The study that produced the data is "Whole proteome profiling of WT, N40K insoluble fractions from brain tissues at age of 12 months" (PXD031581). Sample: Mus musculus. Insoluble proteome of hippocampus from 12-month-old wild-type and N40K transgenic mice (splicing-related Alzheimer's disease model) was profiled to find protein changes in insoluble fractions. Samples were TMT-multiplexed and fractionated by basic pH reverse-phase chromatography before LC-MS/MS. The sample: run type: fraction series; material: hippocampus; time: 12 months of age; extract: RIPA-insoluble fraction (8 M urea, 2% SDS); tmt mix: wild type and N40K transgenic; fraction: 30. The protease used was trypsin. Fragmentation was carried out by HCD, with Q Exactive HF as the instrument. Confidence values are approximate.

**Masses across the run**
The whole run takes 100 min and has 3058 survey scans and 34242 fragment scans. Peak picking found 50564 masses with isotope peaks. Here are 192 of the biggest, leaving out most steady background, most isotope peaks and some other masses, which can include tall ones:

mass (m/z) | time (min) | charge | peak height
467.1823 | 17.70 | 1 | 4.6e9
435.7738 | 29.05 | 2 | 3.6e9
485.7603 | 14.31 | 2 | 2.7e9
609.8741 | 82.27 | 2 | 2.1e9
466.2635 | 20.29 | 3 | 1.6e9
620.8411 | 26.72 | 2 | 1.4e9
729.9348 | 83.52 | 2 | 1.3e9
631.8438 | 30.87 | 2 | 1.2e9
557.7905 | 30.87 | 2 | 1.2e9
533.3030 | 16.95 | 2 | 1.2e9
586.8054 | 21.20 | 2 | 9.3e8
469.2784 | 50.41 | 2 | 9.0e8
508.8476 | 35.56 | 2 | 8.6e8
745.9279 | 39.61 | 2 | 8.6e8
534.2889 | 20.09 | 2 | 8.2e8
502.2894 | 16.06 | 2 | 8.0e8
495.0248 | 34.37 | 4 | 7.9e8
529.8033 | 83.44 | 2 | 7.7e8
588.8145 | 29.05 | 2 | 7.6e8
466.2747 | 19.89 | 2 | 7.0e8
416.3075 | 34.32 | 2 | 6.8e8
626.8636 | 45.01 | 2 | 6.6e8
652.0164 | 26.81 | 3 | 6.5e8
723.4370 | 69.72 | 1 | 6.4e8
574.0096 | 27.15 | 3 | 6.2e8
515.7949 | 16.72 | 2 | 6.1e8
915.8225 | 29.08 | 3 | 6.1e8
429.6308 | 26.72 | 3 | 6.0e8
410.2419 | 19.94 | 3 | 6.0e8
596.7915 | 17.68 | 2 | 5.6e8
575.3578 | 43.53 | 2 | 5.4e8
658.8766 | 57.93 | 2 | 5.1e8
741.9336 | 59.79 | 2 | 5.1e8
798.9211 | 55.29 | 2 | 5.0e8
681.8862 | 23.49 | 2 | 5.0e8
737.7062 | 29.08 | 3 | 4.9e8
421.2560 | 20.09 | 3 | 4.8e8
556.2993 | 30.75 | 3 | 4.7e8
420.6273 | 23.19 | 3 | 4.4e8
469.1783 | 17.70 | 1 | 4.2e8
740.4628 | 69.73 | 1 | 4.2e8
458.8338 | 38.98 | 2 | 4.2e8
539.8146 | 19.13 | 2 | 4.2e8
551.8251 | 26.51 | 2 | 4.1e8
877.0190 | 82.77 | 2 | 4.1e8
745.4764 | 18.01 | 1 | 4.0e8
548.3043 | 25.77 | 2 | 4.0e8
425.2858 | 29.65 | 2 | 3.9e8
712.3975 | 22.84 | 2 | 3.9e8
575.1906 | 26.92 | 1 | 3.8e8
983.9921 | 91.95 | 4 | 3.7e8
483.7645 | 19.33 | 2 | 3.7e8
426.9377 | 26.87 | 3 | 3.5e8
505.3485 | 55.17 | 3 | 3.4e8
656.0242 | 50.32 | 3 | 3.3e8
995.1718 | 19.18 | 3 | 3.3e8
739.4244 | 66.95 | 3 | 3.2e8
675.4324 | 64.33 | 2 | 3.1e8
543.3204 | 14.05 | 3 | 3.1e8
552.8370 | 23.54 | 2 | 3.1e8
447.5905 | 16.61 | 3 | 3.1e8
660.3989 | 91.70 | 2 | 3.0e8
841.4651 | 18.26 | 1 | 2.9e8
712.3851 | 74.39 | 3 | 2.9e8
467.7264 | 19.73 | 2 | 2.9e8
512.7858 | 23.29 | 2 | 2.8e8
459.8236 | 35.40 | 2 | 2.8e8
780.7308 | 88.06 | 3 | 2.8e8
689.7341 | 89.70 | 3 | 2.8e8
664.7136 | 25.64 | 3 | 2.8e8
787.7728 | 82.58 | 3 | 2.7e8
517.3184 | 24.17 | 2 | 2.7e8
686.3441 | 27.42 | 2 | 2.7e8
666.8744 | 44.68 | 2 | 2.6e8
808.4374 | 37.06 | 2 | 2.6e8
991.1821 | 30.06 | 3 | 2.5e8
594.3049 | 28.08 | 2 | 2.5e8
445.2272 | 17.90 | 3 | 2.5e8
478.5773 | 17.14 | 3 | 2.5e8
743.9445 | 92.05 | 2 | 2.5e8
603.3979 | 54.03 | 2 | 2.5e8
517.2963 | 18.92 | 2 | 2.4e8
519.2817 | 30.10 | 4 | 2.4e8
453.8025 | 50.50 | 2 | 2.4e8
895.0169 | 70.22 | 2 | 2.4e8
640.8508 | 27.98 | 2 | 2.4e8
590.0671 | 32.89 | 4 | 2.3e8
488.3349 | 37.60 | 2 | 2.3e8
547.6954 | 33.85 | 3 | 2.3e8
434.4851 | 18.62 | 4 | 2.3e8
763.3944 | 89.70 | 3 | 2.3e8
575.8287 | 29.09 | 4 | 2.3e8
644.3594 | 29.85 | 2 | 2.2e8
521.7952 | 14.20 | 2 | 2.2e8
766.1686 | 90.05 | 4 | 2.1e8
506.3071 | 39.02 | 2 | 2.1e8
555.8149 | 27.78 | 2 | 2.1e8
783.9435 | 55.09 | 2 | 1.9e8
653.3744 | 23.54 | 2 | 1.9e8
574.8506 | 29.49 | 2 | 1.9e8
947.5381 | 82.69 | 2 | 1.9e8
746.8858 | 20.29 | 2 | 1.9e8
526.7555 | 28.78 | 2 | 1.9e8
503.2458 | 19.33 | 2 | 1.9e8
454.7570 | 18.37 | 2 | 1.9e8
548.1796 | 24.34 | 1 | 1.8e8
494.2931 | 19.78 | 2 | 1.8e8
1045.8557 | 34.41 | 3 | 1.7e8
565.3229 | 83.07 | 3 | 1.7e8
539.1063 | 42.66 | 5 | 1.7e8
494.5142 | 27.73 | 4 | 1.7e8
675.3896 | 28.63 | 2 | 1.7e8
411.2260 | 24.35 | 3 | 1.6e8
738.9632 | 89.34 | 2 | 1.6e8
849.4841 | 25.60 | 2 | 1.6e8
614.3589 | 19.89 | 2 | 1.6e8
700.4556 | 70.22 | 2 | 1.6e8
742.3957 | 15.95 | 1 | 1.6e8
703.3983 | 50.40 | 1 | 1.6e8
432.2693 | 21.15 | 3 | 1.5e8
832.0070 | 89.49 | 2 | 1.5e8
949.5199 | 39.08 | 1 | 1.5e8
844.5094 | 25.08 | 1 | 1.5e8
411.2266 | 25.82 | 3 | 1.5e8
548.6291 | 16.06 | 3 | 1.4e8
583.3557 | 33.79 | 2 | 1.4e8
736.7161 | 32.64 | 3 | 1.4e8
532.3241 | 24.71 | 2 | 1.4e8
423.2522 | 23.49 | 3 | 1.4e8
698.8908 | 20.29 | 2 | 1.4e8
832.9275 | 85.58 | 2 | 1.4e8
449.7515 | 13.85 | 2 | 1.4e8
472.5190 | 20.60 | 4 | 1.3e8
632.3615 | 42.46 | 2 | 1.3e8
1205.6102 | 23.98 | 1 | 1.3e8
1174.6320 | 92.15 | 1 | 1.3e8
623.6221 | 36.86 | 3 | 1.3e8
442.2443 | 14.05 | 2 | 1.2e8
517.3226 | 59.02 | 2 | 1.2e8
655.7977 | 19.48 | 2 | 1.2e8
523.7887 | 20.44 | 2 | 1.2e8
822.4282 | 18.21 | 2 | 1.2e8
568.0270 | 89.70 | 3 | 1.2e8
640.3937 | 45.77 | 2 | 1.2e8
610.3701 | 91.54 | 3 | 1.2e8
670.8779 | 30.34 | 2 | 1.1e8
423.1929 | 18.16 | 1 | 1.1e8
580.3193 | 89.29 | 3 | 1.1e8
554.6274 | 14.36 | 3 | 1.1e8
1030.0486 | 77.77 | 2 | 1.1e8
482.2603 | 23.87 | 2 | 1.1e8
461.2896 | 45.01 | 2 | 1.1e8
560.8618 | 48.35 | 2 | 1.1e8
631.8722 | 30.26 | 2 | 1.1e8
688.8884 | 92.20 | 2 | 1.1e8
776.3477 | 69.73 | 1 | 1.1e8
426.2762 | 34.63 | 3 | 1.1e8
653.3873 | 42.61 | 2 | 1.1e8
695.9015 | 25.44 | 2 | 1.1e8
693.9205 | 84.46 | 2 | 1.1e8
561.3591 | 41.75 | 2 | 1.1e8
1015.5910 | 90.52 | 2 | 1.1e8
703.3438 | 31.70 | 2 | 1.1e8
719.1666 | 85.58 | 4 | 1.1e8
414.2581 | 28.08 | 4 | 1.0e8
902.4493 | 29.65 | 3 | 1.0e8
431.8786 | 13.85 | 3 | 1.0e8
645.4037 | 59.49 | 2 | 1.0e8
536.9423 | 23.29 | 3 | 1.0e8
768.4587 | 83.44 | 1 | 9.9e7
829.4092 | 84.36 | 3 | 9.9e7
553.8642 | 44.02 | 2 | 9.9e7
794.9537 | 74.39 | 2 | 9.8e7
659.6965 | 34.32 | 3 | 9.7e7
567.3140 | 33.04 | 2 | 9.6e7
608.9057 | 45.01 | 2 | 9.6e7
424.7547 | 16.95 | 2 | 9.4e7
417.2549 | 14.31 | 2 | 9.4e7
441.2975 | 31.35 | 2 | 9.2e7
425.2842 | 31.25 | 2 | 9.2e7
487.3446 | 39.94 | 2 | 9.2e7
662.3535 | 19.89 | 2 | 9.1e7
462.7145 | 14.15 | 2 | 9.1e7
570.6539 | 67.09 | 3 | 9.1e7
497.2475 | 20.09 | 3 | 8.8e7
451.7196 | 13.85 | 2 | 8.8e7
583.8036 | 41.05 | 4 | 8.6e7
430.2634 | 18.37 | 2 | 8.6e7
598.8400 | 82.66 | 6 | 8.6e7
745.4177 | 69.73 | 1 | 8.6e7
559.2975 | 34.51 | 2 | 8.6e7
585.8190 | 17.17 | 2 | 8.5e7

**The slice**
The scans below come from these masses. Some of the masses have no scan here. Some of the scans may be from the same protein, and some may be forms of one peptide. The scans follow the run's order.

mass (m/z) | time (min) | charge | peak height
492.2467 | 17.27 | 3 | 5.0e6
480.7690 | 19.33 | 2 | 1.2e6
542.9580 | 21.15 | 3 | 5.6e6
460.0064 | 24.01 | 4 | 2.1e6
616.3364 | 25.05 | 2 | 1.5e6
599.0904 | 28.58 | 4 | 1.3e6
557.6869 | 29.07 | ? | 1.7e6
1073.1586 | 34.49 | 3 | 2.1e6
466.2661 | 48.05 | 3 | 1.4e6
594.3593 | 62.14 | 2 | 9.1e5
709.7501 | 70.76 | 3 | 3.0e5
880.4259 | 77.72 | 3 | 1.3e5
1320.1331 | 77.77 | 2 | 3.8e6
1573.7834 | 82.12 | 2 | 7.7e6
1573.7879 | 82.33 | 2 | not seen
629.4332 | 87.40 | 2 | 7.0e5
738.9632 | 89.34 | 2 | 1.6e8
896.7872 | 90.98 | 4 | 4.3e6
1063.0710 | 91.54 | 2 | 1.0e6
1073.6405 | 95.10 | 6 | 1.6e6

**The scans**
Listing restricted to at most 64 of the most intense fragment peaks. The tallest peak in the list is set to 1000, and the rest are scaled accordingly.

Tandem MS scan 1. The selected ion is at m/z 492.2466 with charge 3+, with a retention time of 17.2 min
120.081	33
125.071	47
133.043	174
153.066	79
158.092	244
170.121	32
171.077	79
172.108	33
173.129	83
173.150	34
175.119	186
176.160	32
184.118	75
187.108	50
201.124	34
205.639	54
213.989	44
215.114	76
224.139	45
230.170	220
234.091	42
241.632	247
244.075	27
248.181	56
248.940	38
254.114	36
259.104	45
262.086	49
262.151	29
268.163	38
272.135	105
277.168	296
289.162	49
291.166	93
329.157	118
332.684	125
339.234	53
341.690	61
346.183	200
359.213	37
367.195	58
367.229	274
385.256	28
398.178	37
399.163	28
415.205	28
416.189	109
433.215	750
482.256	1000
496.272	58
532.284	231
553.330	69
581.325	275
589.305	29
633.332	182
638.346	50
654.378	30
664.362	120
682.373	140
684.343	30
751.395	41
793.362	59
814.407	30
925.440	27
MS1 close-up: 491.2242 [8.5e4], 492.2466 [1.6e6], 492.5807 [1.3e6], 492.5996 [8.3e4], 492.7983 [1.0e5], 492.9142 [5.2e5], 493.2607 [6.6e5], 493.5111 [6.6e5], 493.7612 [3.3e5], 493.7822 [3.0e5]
Call: [TMT6plex]-HDVTC[Carbamidomethyl]TVSGGGR (secure)
From: Small ribosomal subunit protein uS9m (Mrps9, Q9D7N3)
Peak labels: 482.256: b2 | 433.215: y5 | 581.325: b3 | 367.229: b1 | 241.632: b2(2+) | 158.092: y1-NH3 | 532.284: y6 | 230.170: tag ion | 346.183: y4 | 175.119: y1 | 633.332: y7 | 133.043: imm. C(cam) | 682.373: b4 | 332.684: b4-H2O(2+) | 664.362: b4-H2O | 329.157: y4-NH3 | 416.189: y5-NH3 | 272.135: y3-NH3 | 291.166: b3(2+) | 173.129: internal-VT-CO | 215.114: y2-NH3 | 184.118: b1(2+) | 553.330: a3 | 341.690: b4(2+) | 793.362: y8 | 339.234: a1 | 187.108: internal-VS | 289.162: y3 | 262.086: internal-TC[Carbamidomethyl] | 259.104: internal-SGGG | 234.091: internal-TC[Carbamidomethyl]-CO | 201.124: internal-VT | 654.378: a4 | 415.205: y5-H2O | 244.075: internal-TC[Carbamidomethyl]-H2O | 925.440: b6-H2O

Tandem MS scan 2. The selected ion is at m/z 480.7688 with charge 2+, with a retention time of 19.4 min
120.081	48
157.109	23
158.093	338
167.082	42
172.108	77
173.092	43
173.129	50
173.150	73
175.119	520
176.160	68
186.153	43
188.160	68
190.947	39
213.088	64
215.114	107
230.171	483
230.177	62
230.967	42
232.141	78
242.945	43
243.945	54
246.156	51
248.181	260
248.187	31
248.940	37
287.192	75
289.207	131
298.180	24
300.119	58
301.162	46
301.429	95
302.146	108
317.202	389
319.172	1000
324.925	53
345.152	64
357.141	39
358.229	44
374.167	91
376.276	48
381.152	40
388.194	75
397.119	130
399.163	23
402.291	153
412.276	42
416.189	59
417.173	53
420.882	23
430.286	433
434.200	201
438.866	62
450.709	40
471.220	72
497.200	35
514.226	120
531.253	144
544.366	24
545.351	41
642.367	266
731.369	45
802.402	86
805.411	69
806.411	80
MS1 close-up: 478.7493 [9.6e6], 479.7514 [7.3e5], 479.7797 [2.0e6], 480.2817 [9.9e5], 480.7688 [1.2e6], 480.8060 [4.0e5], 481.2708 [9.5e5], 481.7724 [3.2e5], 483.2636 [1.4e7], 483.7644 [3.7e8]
Call: [TMT6plex]-SLPDSGR (uncertain) or [TMT6plex]-SIPDSGR (uncertain)
From: Disks large-associated protein 3 (Dlgap3, Q6PFD5) (or a close relative)
Peak labels for the leading candidate: 319.172: y3 | 175.119: y1 | 230.171: tag ion | 430.286: b2 | 317.202: b1 | 158.093: y1-NH3 | 642.367: b4 | 434.200: y4 | 402.291: a2 | 531.253: y5 | 289.207: a1 | 514.226: y5-NH3 | 302.146: y3-NH3 | 215.114: y2-NH3 | 232.141: y2 | 213.088: internal-PD | 416.189: y4-H2O | 300.119: internal-PDS | 417.173: y4-NH3 | 301.162: y3-H2O | 412.276: b2-H2O | 357.141: internal-PDSG | 157.109: y1-H2O

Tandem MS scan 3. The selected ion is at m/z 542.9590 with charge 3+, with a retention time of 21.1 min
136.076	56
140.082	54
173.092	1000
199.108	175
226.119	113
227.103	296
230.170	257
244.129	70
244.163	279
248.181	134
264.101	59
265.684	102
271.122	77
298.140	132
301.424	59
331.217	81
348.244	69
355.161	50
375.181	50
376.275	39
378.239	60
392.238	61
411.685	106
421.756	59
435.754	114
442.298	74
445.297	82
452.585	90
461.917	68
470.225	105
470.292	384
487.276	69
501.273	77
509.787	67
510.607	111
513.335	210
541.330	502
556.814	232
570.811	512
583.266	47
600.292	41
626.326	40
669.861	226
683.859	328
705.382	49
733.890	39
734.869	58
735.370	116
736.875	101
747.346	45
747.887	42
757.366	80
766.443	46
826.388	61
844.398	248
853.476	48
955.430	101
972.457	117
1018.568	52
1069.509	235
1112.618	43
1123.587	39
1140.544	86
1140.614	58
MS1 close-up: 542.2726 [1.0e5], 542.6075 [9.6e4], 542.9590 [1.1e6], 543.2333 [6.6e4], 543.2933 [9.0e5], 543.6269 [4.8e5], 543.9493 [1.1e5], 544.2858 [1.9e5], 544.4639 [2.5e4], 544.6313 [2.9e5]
Call: [TMT6plex]-TRAPQSMRPEAGP (secure)
From: von Willebrand factor A domain-containing protein 1 (Vwa1, Q8R2Z5)
Peak labels: 173.092: y2 | 570.811: b8-NH3(2+) | 541.330: b3-NH3 | 470.292: b2-NH3 | 683.859: b10-NH3(2+) | 227.103: internal-PE | 244.163: b2(2+) | 230.170: tag ion | 844.398: y8 | 1069.509: y10 | 199.108: internal-PE-CO | 298.140: internal-PEA | 972.457: y9 | 435.754: b6(2+) | 226.119: y3-H2O | 470.225: y5 | 955.430: y9-NH3 | 1140.544: y11 | 331.217: b1 | 757.366: y7 | 501.273: b7(2+) | 244.129: y3 | 826.388: y8-H2O | 392.238: b5(2+) | 1140.614: b8-NH3 | 355.161: y4-H2O | 375.181: internal-SMR | 853.476: b6-NH3 | 766.443: b5-NH3 | 747.887: b12-NH3(2+) | 600.292: internal-PQSMR | 626.326: y6

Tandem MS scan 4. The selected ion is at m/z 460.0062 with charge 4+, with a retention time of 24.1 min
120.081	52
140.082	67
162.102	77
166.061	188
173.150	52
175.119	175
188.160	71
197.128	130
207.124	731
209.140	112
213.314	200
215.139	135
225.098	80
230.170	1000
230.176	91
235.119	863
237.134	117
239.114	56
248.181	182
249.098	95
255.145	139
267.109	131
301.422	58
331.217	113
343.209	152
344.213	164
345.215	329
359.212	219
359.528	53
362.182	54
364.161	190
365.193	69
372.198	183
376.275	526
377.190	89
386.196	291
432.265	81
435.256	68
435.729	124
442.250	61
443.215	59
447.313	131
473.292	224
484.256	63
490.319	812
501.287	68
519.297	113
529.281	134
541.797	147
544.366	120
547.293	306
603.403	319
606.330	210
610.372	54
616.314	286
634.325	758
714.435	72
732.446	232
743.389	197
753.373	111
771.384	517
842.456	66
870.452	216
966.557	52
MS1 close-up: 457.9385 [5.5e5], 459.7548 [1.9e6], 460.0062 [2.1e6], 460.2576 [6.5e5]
Call: [TMT6plex]-ETSSHVPHEINK[TMT6plex] as its M+1 isotope (secure)
From: RAS guanyl-releasing protein 1 (Rasgrp1, Q9Z1S3)
Peak labels: 230.170: tag ion | 235.119: internal-PH | 490.319: y2 | 634.325: b4 | 207.124: internal-PH-CO | 376.275: y1 | 771.384: b5 | 603.403: y3 | 547.293: b3 | 386.196: b5(2+) | 616.314: b4-H2O | 732.446: y4 | 473.292: y2-NH3 | 359.212: b1 | 870.452: b6 | 606.330: a4 | 743.389: a5 | 364.161: internal-PHE | 529.281: b3-H2O | 267.109: internal-HE | 197.128: internal-VP | 435.729: b6(2+) | 237.134: internal-HV | 331.217: a1 | 519.297: a3 | 209.140: internal-HV-CO | 753.373: b5-H2O | 249.098: internal-HE-H2O | 377.190: b5-H2O(2+) | 432.265: a2 | 225.098: internal-SH | 714.435: y4-H2O | 435.256: y5(2+) | 842.456: a6 | 484.256: b7(2+) | 442.250: b2-H2O | 239.114: internal-HE-CO | 966.557: y6

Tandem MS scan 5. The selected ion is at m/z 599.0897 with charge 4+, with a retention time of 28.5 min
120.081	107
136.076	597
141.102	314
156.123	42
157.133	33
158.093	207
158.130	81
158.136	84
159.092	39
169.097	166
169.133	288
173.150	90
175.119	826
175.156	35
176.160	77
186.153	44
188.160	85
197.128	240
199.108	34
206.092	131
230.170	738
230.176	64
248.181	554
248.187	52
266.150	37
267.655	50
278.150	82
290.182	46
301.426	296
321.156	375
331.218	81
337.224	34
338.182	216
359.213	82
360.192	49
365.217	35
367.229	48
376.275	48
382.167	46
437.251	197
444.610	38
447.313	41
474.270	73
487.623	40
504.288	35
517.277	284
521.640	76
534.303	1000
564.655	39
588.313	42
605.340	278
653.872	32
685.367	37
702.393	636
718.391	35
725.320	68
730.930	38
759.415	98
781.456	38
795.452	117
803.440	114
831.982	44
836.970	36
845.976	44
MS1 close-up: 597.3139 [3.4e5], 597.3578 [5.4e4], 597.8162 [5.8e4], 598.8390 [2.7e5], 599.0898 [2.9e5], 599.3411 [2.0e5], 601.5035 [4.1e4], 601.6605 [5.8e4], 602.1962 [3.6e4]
Call: [TMT6plex]-EK[TMT6plex]K[TMT6plex]EEEETPAPVYR as its M+1 isotope (secure)
From: E3 ubiquitin-protein ligase HERC2 (Herc2, Q4U2R1)
Peak labels: 534.303: y4 | 175.119: y1 | 230.170: tag ion | 702.393: y6 | 136.076: imm. Y | 321.156: y2-NH3 | 141.102: internal-PA-CO | 169.133: internal-PV-CO | 517.277: y4-NH3 | 605.340: y5 | 197.128: internal-PV | 338.182: y2 | 158.093: y1-NH3 | 437.251: y3 | 169.097: internal-PA | 795.452: b7(2+) | 803.440: y7 | 359.213: b1 | 331.218: a1 | 267.655: y4(2+) | 360.192: internal-PVY | 845.976: b8(2+) | 588.313: y5-NH3 | 487.623: b6(3+) | 444.610: b5(3+) | 730.930: b6(2+) | 685.367: y6-NH3 | 266.150: internal-PAP | 836.970: b8-H2O(2+) | 365.217: internal-PAPV | 199.108: internal-TP

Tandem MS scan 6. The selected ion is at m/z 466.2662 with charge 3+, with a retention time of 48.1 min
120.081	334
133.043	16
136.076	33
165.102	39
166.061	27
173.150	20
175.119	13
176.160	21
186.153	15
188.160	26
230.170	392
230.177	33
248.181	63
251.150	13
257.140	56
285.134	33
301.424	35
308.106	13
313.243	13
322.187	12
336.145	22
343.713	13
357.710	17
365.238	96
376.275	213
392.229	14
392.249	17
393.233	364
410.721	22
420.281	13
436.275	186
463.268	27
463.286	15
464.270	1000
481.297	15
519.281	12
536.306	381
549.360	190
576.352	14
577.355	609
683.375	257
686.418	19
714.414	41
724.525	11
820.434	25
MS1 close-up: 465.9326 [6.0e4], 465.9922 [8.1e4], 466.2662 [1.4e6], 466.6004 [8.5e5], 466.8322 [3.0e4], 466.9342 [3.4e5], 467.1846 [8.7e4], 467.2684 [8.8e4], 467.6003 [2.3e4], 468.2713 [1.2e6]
Call: [TMT6plex]-YAIHFC[Carbamidomethyl]K[TMT6plex] (secure)
From: E3 ubiquitin-protein ligase HERC2 (Herc2, Q4U2R1)
Peak labels: 464.270: b2 | 577.355: b3 | 230.170: tag ion | 536.306: y2 | 393.233: b1 | 120.081: imm. F | 683.375: y3 | 376.275: y1 | 549.360: a3 | 436.275: a2 | 365.238: a1 | 257.140: internal-HF-CO | 714.414: b4 | 136.076: imm. Y | 285.134: internal-HF | 820.434: y4 | 410.721: y4(2+) | 686.418: a4 | 357.710: b4(2+) | 133.043: imm. C(cam) | 308.106: internal-FC[Carbamidomethyl] | 251.150: internal-IH | 519.281: y2-NH3 | 322.187: internal-AIH

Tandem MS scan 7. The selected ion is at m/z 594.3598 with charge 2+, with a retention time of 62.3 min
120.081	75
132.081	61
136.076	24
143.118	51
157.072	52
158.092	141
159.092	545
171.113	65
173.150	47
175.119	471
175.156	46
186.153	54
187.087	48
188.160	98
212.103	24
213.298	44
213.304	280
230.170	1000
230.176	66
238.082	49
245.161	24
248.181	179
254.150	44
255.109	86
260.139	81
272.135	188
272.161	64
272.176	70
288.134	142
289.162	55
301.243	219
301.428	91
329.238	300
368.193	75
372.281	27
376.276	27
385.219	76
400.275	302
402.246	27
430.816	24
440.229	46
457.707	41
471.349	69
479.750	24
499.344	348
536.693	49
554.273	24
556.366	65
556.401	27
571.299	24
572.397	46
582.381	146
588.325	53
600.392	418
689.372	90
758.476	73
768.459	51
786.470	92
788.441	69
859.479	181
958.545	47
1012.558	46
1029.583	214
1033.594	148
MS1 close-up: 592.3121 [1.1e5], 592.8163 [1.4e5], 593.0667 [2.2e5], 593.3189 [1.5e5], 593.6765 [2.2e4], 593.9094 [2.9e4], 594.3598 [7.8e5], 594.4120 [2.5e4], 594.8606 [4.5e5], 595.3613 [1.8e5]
Call: [TMT6plex]-VAVTWLNR (secure)
From: A-type potassium channel modulatory protein DPP6 (Dpp6, Q80VM5)
Peak labels: 230.170: tag ion | 159.092: imm. W | 175.119: y1 | 600.392: b4 | 499.344: b3 | 400.275: b2 | 329.238: b1 | 301.243: a1 | 272.135: y2-NH3 | 859.479: y7 | 582.381: b4-H2O | 288.134: internal-TW | 158.092: y1-NH3 | 786.470: b5 | 689.372: y5 | 260.139: internal-TW-CO | 385.219: y3-NH3 | 758.476: a5 | 471.349: a3 | 788.441: y6 | 171.113: internal-AV | 272.161: internal-AVT | 289.162: y2 | 588.325: y4 | 143.118: internal-AV-CO | 768.459: b5-H2O | 572.397: a4 | 254.150: internal-AVT-H2O | 402.246: y3 | 372.281: a2 | 571.299: y4-NH3

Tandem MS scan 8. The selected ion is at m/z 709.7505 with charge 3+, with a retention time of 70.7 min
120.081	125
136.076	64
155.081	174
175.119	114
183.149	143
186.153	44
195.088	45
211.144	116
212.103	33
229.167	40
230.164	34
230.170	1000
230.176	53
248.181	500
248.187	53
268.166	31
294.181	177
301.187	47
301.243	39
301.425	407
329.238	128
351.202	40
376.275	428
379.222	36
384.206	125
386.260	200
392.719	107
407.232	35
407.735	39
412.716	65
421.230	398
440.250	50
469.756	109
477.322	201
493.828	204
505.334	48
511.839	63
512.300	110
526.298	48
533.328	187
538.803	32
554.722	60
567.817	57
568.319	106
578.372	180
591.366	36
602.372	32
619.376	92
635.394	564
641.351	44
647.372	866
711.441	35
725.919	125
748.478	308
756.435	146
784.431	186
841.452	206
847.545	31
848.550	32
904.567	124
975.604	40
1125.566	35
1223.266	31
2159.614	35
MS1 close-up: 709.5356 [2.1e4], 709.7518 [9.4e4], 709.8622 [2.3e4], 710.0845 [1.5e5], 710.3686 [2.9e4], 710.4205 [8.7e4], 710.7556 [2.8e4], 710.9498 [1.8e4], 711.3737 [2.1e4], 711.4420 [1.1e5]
Call: [TMT6plex]-VGFNHGPLTAGVIGTTK[TMT6plex] (secure)
From: Adenylate cyclase type 9 (Adcy9, P51830)
Peak labels: 230.170: tag ion | 647.372: b4 | 635.394: y4 | 376.275: y1 | 421.230: b6(2+) | 748.478: y5 | 841.452: b6 | 477.322: y2 | 386.260: b2 | 533.328: b3 | 784.431: b5 | 578.372: y3 | 155.081: internal-GP | 756.435: a5 | 183.149: internal-PL-CO | 329.238: b1 | 120.081: imm. F | 384.206: b5-NH3(2+) | 904.567: y7 | 211.144: internal-PL | 469.756: b7(2+) | 392.719: b5(2+) | 619.376: a4 | 412.716: b6-NH3(2+) | 567.817: b9-H2O(2+) | 440.250: internal-PLTAG | 526.298: b8(2+) | 505.334: a3 | 195.088: internal-HG | 975.604: y8 | 301.243: a1 | 848.550: y6 13C | 268.166: internal-GPL | 847.545: y6

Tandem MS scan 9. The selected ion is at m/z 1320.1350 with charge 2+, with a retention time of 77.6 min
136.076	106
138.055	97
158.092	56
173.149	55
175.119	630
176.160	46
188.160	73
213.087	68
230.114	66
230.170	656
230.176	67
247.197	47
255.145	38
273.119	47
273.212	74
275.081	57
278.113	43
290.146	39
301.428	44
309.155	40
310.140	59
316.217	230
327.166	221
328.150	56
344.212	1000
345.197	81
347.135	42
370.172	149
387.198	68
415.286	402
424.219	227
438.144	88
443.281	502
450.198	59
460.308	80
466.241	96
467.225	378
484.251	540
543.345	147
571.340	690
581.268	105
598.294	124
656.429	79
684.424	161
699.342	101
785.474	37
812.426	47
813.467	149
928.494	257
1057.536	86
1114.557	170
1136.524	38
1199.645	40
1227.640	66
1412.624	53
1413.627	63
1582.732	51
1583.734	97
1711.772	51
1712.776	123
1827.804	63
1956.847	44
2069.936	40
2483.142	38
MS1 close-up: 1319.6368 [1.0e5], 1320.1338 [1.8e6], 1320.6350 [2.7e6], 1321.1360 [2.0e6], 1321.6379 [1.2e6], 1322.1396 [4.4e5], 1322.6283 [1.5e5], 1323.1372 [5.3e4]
Call: [TMT6plex]-NVQLEDEGIYNC[Carbamidomethyl]YITNPPDR (secure)
From: Sodium channel regulatory subunit beta-2 (Scn2b, Q56A07)
Peak labels: 344.212: b1 | 571.340: b3 | 230.170: tag ion | 175.119: y1 | 484.251: y4 | 443.281: b2 | 415.286: a2 | 467.225: y4-NH3 | 928.494: b6 | 316.217: a1 | 1114.557: b8 | 684.424: b4 | 813.467: b5 | 370.172: y3-NH3 | 543.345: a3 | 598.294: y5 | 136.076: imm. Y | 581.268: y5-NH3 | 699.342: y6 | 1583.734: y13 13C | 466.241: y4-H2O | 438.144: internal-YNC[Carbamidomethyl] | 1057.536: b7 | 656.429: a4 | 213.087: internal-PD | 387.198: y3 | 1227.640: b9 | 1413.627: y11 13C | 310.140: internal-PPD | 275.081: internal-NC[Carbamidomethyl] | 158.092: y1-NH3 | 1412.624: y11 | 1711.772: y14 | 1582.732: y13 | 812.426: y7 | 273.119: y2-NH3 | 278.113: internal-YN | 1199.645: a9 | 309.155: internal-NPP | 290.146: y2 | 785.474: a5

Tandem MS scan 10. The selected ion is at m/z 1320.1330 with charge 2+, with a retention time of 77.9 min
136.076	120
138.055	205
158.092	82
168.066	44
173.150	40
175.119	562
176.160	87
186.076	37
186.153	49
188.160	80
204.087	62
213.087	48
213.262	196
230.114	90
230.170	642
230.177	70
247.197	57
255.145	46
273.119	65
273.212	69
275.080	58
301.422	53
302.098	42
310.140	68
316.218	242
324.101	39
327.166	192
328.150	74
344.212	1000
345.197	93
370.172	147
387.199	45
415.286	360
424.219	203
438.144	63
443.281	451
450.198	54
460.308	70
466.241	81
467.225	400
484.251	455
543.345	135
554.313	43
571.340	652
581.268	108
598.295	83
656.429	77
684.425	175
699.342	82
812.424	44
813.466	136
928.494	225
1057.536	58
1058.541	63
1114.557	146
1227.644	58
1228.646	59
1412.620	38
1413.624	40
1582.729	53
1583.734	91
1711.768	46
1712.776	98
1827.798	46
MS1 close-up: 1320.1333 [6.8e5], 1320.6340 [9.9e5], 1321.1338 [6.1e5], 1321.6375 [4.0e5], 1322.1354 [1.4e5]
The same precursor as scan 9 and at about the same time. Shared peaks include scan 9's y3, y4, y5, y6, y7, y11, y13 and y14.
Call: [TMT6plex]-NVQLEDEGIYNC[Carbamidomethyl]YITNPPDR (secure)
From: Sodium channel regulatory subunit beta-2 (Scn2b, Q56A07)
Peak labels: 344.212: b1 | 571.340: b3 | 230.170: tag ion | 175.119: y1 | 484.251: y4 | 443.281: b2 | 467.225: y4-NH3 | 415.286: a2 | 316.218: a1 | 928.494: b6 | 684.425: b4 | 370.172: y3-NH3 | 1114.557: b8 | 813.466: b5 | 543.345: a3 | 136.076: imm. Y | 581.268: y5-NH3 | 1583.734: y13 13C | 598.295: y5 | 158.092: y1-NH3 | 699.342: y6 | 466.241: y4-H2O | 656.429: a4 | 310.140: internal-PPD | 273.119: y2-NH3 | 1058.541: b7 13C | 438.144: internal-YNC[Carbamidomethyl] | 1228.646: b9 13C | 1057.536: b7 | 275.080: internal-NC[Carbamidomethyl] | 1227.644: b9 | 1582.729: y13 | 213.087: internal-PD | 1711.768: y14 | 387.199: y3 | 812.424: y7 | 554.313: b3-NH3 | 302.098: internal-DEG | 1413.624: y11 13C | 324.101: internal-C[Carbamidomethyl]Y | 1412.620: y11

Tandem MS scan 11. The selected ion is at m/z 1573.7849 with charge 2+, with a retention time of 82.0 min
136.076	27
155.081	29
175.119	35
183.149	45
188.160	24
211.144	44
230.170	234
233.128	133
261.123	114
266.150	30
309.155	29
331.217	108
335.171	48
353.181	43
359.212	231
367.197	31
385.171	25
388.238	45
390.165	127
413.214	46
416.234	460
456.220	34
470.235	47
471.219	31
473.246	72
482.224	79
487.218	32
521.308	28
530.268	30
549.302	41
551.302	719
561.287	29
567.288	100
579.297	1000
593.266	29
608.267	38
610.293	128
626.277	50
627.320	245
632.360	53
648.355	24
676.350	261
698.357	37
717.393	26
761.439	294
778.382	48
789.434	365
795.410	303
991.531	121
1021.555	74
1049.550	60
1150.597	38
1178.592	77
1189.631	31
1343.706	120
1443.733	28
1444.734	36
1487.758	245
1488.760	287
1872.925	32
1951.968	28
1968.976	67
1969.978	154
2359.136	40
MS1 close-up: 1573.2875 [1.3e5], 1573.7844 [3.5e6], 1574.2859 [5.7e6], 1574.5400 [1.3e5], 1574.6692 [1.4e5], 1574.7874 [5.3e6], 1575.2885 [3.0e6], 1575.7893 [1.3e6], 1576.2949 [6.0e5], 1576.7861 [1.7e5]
Call: [TMT6plex]-EGYPLPYEPPATDGSPGPTPVPAPGPGSGR (secure)
From: Disks large-associated protein 3 (Dlgap3, Q6PFD5)
Peak labels: 579.297: b3 | 551.302: a3 | 416.234: b2 | 789.434: b5 | 795.410: y9 | 761.439: a5 | 1488.760: y17 13C | 676.350: b4 | 627.320: y7 | 1487.758: y17 | 230.170: tag ion | 359.212: b1 | 1969.978: y22 13C | 233.128: internal-YP-CO | 610.293: y7-NH3 | 390.165: internal-PYE | 991.531: y11 | 1343.706: y15 | 261.123: internal-YP | 331.217: a1 | 482.224: internal-PPATD | 1178.592: b8 | 1021.555: a7 | 473.246: y5 | 1968.976: y22 | 1049.550: b7 | 778.382: y9-NH3 | 388.238: a2 | 183.149: internal-PL-CO | 211.144: internal-PL | 353.181: internal-PGPT | 549.302: internal-PGPTPV | 1150.597: a8 | 698.357: y8 | 1444.734: b11 13C | 175.119: y1 | 456.220: y5-NH3 | 487.218: internal-PYEP | 367.197: internal-PPAT | 1189.631: y13 | 266.150: internal-PPA | 530.268: y6 | 309.155: internal-PGPG | 155.081: internal-PG | 561.287: b3-H2O | 1443.733: b11 | 136.076: imm. Y | 385.171: internal-PATD | 648.355: a4

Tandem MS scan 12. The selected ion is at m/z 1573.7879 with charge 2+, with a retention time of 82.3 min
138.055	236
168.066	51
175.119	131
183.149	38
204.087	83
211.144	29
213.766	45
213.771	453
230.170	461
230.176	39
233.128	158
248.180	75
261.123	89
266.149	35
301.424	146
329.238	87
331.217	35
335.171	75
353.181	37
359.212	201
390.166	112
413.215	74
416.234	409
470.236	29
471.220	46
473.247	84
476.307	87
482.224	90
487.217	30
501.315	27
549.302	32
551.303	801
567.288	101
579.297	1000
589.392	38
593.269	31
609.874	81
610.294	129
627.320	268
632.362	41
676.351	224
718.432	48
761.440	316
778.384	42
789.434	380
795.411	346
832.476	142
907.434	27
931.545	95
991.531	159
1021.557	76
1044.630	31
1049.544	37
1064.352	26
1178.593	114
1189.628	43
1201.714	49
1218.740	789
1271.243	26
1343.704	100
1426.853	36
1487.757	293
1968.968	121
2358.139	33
Same precursor as scan 11 and at about the same time. Shared peaks include scan 11's y5, y7, y9, y11, y13, y15, y17 and y22.
Call: [TMT6plex]-EGYPLPYEPPATDGSPGPTPVPAPGPGSGR (secure)
From: Disks large-associated protein 3 (Dlgap3, Q6PFD5)
Peak labels: 579.297: b3 | 551.303: a3 | 230.170: tag ion | 416.234: b2 | 789.434: b5 | 795.411: y9 | 761.440: a5 | 1487.757: y17 | 627.320: y7 | 676.351: b4 | 359.212: b1 | 991.531: y11 | 233.128: internal-YP-CO | 175.119: y1 | 610.294: y7-NH3 | 1968.968: y22 | 1178.593: b8 | 390.166: internal-PYE | 1343.704: y15 | 482.224: internal-PPATD | 261.123: internal-YP | 473.247: y5 | 1021.557: a7 | 1189.628: y13 | 778.384: y9-NH3 | 183.149: internal-PL-CO | 353.181: internal-PGPT | 1049.544: b7 | 266.149: internal-PPA | 331.217: a1 | 2358.139: y25 | 549.302: internal-PGPTPV | 487.217: internal-PYEP | 211.144: internal-PL

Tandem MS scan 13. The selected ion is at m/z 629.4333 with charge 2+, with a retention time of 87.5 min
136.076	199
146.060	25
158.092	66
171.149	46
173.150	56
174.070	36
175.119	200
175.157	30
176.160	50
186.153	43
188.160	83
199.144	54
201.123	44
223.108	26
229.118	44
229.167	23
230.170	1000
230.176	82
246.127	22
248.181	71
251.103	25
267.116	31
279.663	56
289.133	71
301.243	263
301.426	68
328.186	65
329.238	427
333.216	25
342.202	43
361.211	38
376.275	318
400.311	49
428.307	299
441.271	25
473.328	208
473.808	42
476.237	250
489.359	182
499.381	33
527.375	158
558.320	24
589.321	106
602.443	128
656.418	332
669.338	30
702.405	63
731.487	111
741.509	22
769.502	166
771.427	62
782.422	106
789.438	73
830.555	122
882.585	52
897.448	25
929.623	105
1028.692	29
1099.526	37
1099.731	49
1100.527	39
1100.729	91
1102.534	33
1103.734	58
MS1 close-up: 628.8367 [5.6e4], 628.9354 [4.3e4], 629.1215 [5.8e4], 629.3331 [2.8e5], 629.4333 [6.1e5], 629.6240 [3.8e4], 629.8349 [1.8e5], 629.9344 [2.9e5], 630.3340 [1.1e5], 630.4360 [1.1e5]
Call: [TMT6plex]-VVVELLK[TMT6plex] (uncertain) or [TMT6plex]-VVVEIIK[TMT6plex] (uncertain)
From: E3 ubiquitin-protein ligase HERC2 (Herc2, Q4U2R1) (or a close relative)
Peak labels for the leading candidate: 230.170: tag ion | 329.238: b1 | 656.418: b4 | 376.275: y1 | 428.307: b2 | 301.243: a1 | 489.359: y2 | 769.502: b5 | 527.375: b3 | 602.443: y3 | 830.555: y5 | 731.487: y4 | 929.623: y6 | 328.186: internal-VVE | 199.144: internal-VV | 882.585: b6 | 400.311: a2 | 171.149: internal-VV-CO | 201.123: internal-VE-CO | 229.118: internal-VE | 342.202: internal-VEL | 499.381: a3 | 441.271: internal-VVEL | 741.509: a5

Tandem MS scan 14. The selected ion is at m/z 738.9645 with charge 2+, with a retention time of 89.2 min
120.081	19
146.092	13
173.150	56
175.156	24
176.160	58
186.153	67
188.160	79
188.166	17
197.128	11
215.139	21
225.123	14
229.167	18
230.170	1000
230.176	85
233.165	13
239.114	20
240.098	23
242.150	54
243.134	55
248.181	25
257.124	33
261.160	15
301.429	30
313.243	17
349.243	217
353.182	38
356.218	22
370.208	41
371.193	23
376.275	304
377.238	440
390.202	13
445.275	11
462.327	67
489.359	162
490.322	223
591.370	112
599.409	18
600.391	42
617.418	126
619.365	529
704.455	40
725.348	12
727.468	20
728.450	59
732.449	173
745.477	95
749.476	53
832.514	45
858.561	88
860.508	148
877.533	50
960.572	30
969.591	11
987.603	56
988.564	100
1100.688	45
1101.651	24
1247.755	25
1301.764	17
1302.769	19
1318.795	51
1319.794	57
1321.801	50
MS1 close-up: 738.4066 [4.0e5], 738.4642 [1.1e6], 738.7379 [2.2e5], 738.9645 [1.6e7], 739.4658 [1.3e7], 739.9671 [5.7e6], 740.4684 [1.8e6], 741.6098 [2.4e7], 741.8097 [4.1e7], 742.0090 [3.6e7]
Call: [TMT6plex]-FLELQQLK[TMT6plex] (secure)
From: Disks large-associated protein 3 (Dlgap3, Q6PFD5)
Peak labels: 230.170: tag ion | 619.365: b3 | 377.238: b1 | 376.275: y1 | 490.322: b2 | 349.243: a1 | 732.449: b4 | 489.359: y2 | 860.508: b5 | 617.418: y3 | 591.370: a3 | 988.564: b6 | 745.477: y4 | 858.561: y5 | 462.327: a2 | 728.450: y4-NH3 | 987.603: y6 | 243.134: internal-LE | 242.150: internal-LQ | 832.514: a5 | 1100.688: y7 | 600.391: y3-NH3 | 370.208: internal-LQQ | 704.455: a4 | 353.182: internal-ELQ-H2O | 257.124: internal-QQ | 960.572: a6 | 1101.651: b7 | 371.193: internal-ELQ | 356.218: internal-LEL | 215.139: internal-LE-CO | 727.468: y4-H2O | 120.081: imm. F | 599.409: y3-H2O | 225.123: internal-LE-H2O | 969.591: y6-H2O

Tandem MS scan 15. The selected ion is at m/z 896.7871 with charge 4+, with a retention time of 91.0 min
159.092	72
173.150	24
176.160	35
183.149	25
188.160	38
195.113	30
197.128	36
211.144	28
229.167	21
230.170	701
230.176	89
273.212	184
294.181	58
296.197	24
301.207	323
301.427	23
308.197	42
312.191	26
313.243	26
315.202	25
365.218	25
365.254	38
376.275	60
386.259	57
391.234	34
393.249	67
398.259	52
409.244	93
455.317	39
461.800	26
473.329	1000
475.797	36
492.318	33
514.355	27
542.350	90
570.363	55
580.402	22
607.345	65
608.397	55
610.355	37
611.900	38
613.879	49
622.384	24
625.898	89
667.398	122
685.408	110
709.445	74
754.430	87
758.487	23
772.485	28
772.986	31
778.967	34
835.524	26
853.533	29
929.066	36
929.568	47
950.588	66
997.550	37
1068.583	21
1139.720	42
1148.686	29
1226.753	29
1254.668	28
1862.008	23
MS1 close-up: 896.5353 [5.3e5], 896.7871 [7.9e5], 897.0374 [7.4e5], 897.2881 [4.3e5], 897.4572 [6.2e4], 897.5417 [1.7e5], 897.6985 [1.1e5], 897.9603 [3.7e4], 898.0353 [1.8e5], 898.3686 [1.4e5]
Call: [TMT6plex]-APPLTPSK[TMT6plex]PPVVVDWASGVSPK[TMT6plex]PDPK[TMT6plex] as its M+1 isotope (probable)
From: RAS guanyl-releasing protein 1 (Rasgrp1, Q9Z1S3)
Peak labels: 473.329: y2 | 230.170: tag ion | 301.207: b1 | 273.212: a1 | 667.398: y4-H2O | 685.408: y4 | 409.244: internal-PPLT | 542.350: internal-PSK[TMT6plex] | 625.898: b8(2+) | 709.445: b5 | 159.092: imm. W | 393.249: internal-PPVV | 607.345: internal-PPVVVD | 376.275: y1 | 294.181: internal-PPV | 608.397: b4 | 570.363: y6(2+) | 398.259: b2 | 613.879: y7(2+) | 929.568: b14(2+) 13C | 308.197: internal-PPL | 1139.720: y6 | 455.317: y2-H2O | 929.066: b14(2+) | 197.128: internal-PV | 492.318: internal-PPVVV | 772.986: b11(2+) 13C | 195.113: internal-PP | 1226.753: y7 | 853.533: internal-PLTPSK[TMT6plex] | 772.485: b11(2+) | 211.144: internal-PL | 835.524: internal-PSK[TMT6plex]PPV | 312.191: internal-PLT | 183.149: internal-PL-CO | 296.197: internal-PVV | 580.402: a4

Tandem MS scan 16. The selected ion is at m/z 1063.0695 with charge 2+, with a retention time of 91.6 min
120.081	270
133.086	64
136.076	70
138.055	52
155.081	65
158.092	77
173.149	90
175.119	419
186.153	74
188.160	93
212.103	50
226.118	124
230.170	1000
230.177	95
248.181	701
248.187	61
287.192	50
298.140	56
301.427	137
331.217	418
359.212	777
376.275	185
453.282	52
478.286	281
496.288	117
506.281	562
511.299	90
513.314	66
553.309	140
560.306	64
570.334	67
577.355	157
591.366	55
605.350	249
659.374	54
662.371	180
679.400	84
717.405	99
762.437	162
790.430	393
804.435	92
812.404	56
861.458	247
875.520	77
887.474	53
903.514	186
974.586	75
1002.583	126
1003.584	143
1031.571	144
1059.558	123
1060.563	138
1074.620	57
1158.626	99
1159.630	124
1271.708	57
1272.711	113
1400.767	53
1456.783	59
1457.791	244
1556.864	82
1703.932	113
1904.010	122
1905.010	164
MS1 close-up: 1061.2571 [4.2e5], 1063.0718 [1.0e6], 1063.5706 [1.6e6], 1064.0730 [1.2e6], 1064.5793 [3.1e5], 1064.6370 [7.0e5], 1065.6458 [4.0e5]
Call: [TMT6plex]-EFVGQLVATM[Oxidation]SFGPGALR (secure)
From: von Willebrand factor A domain-containing protein 1 (Vwa1, Q8R2Z5)
Peak labels: 230.170: tag ion | 359.212: b1 | 506.281: b2 | 175.119: y1 | 331.217: a1 | 790.430: b5 | 478.286: a2 | 120.081: imm. F | 605.350: b3 | 903.514: b6 | 662.371: b4 | 762.437: a5 | 577.355: a3 | 1003.584: b7 13C | 553.309: y6-NH3 | 1060.563: y11-CH4SO 13C | 1002.583: b7 | 226.118: internal-PGA | 1159.630: y12-CH4SO 13C | 1059.558: y11-CH4SO | 496.288: y5-NH3 | 717.405: y7 | 1158.626: y12-CH4SO | 804.435: y8 | 158.092: y1-NH3 | 875.520: a6 | 974.586: a7 | 570.334: y6 | 513.314: y5 | 155.081: internal-GP | 1456.783: y15-CH4SO | 1271.708: y13-CH4SO | 887.474: y9-CH4SO | 212.103: internal-GPG

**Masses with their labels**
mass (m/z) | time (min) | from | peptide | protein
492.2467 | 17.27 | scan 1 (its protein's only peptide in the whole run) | [TMT6plex]-HDVTC[Carbamidomethyl]TVSGGGR | Mrps9 (rests on one peptide)
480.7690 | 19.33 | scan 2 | [TMT6plex]-SLPDSGR (I or L uncertain) | Dlgap3 (or a close relative)
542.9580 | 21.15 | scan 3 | [TMT6plex]-TRAPQSMRPEAGP | Vwa1
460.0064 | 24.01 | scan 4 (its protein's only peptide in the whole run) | [TMT6plex]-ETSSHVPHEINK[TMT6plex] as its M+1 isotope | Rasgrp1 (rests on one peptide)
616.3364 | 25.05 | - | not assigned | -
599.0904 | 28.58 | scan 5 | [TMT6plex]-EK[TMT6plex]K[TMT6plex]EEEETPAPVYR as its M+1 isotope | Herc2
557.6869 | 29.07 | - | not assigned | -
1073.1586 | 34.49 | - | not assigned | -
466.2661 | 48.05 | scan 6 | [TMT6plex]-YAIHFC[Carbamidomethyl]K[TMT6plex] | Herc2
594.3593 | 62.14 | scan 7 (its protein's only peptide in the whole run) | [TMT6plex]-VAVTWLNR | Dpp6 (rests on one peptide)
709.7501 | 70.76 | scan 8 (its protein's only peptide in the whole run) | [TMT6plex]-VGFNHGPLTAGVIGTTK[TMT6plex] | Adcy9 (rests on one peptide)
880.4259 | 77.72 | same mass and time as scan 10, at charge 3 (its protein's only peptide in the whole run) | [TMT6plex]-NVQLEDEGIYNC[Carbamidomethyl]YITNPPDR | Scn2b (rests on one peptide)
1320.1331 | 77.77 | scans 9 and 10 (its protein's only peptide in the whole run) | [TMT6plex]-NVQLEDEGIYNC[Carbamidomethyl]YITNPPDR | Scn2b (rests on one peptide)
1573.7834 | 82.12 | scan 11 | [TMT6plex]-EGYPLPYEPPATDGSPGPTPVPAPGPGSGR | Dlgap3
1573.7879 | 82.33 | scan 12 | [TMT6plex]-EGYPLPYEPPATDGSPGPTPVPAPGPGSGR | Dlgap3
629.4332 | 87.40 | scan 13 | [TMT6plex]-VVVELLK[TMT6plex] (I or L uncertain) | Herc2 (or a close relative)
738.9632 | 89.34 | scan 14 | [TMT6plex]-FLELQQLK[TMT6plex] | Dlgap3
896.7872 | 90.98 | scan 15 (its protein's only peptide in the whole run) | [TMT6plex]-APPLTPSK[TMT6plex]PPVVVDWASGVSPK[TMT6plex]PDPK[TMT6plex] as its M+1 isotope | Rasgrp1 (rests on one peptide)
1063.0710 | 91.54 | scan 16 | [TMT6plex]-EFVGQLVATM[Oxidation]SFGPGALR | Vwa1
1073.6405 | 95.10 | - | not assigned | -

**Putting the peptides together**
- Scans 2, 11, 12 and 14: 3 peptides of Disks large-associated protein 3 (Dlgap3, Q6PFD5). These scans cover residues 739-768, 779-785 and 888-895 of its 977 residues. 1 of the peptides could also come from a close relative.
- Scans 3 and 16: 2 peptides of von Willebrand factor A domain-containing protein 1 (Vwa1, Q8R2Z5). These scans cover residues 55-72 and 400-412 of its 415 residues.
- Scans 4 and 15: 2 peptides of RAS guanyl-releasing protein 1 (Rasgrp1, Q9Z1S3). These scans cover residues 311-322 and 440-465 of its 795 residues.
- Scans 5, 6 and 13: 3 peptides of E3 ubiquitin-protein ligase HERC2 (Herc2, Q4U2R1). These scans cover residues 81-94, 3550-3556 and 4785-4791 of its 4836 residues. 1 of the peptides could also come from a close relative.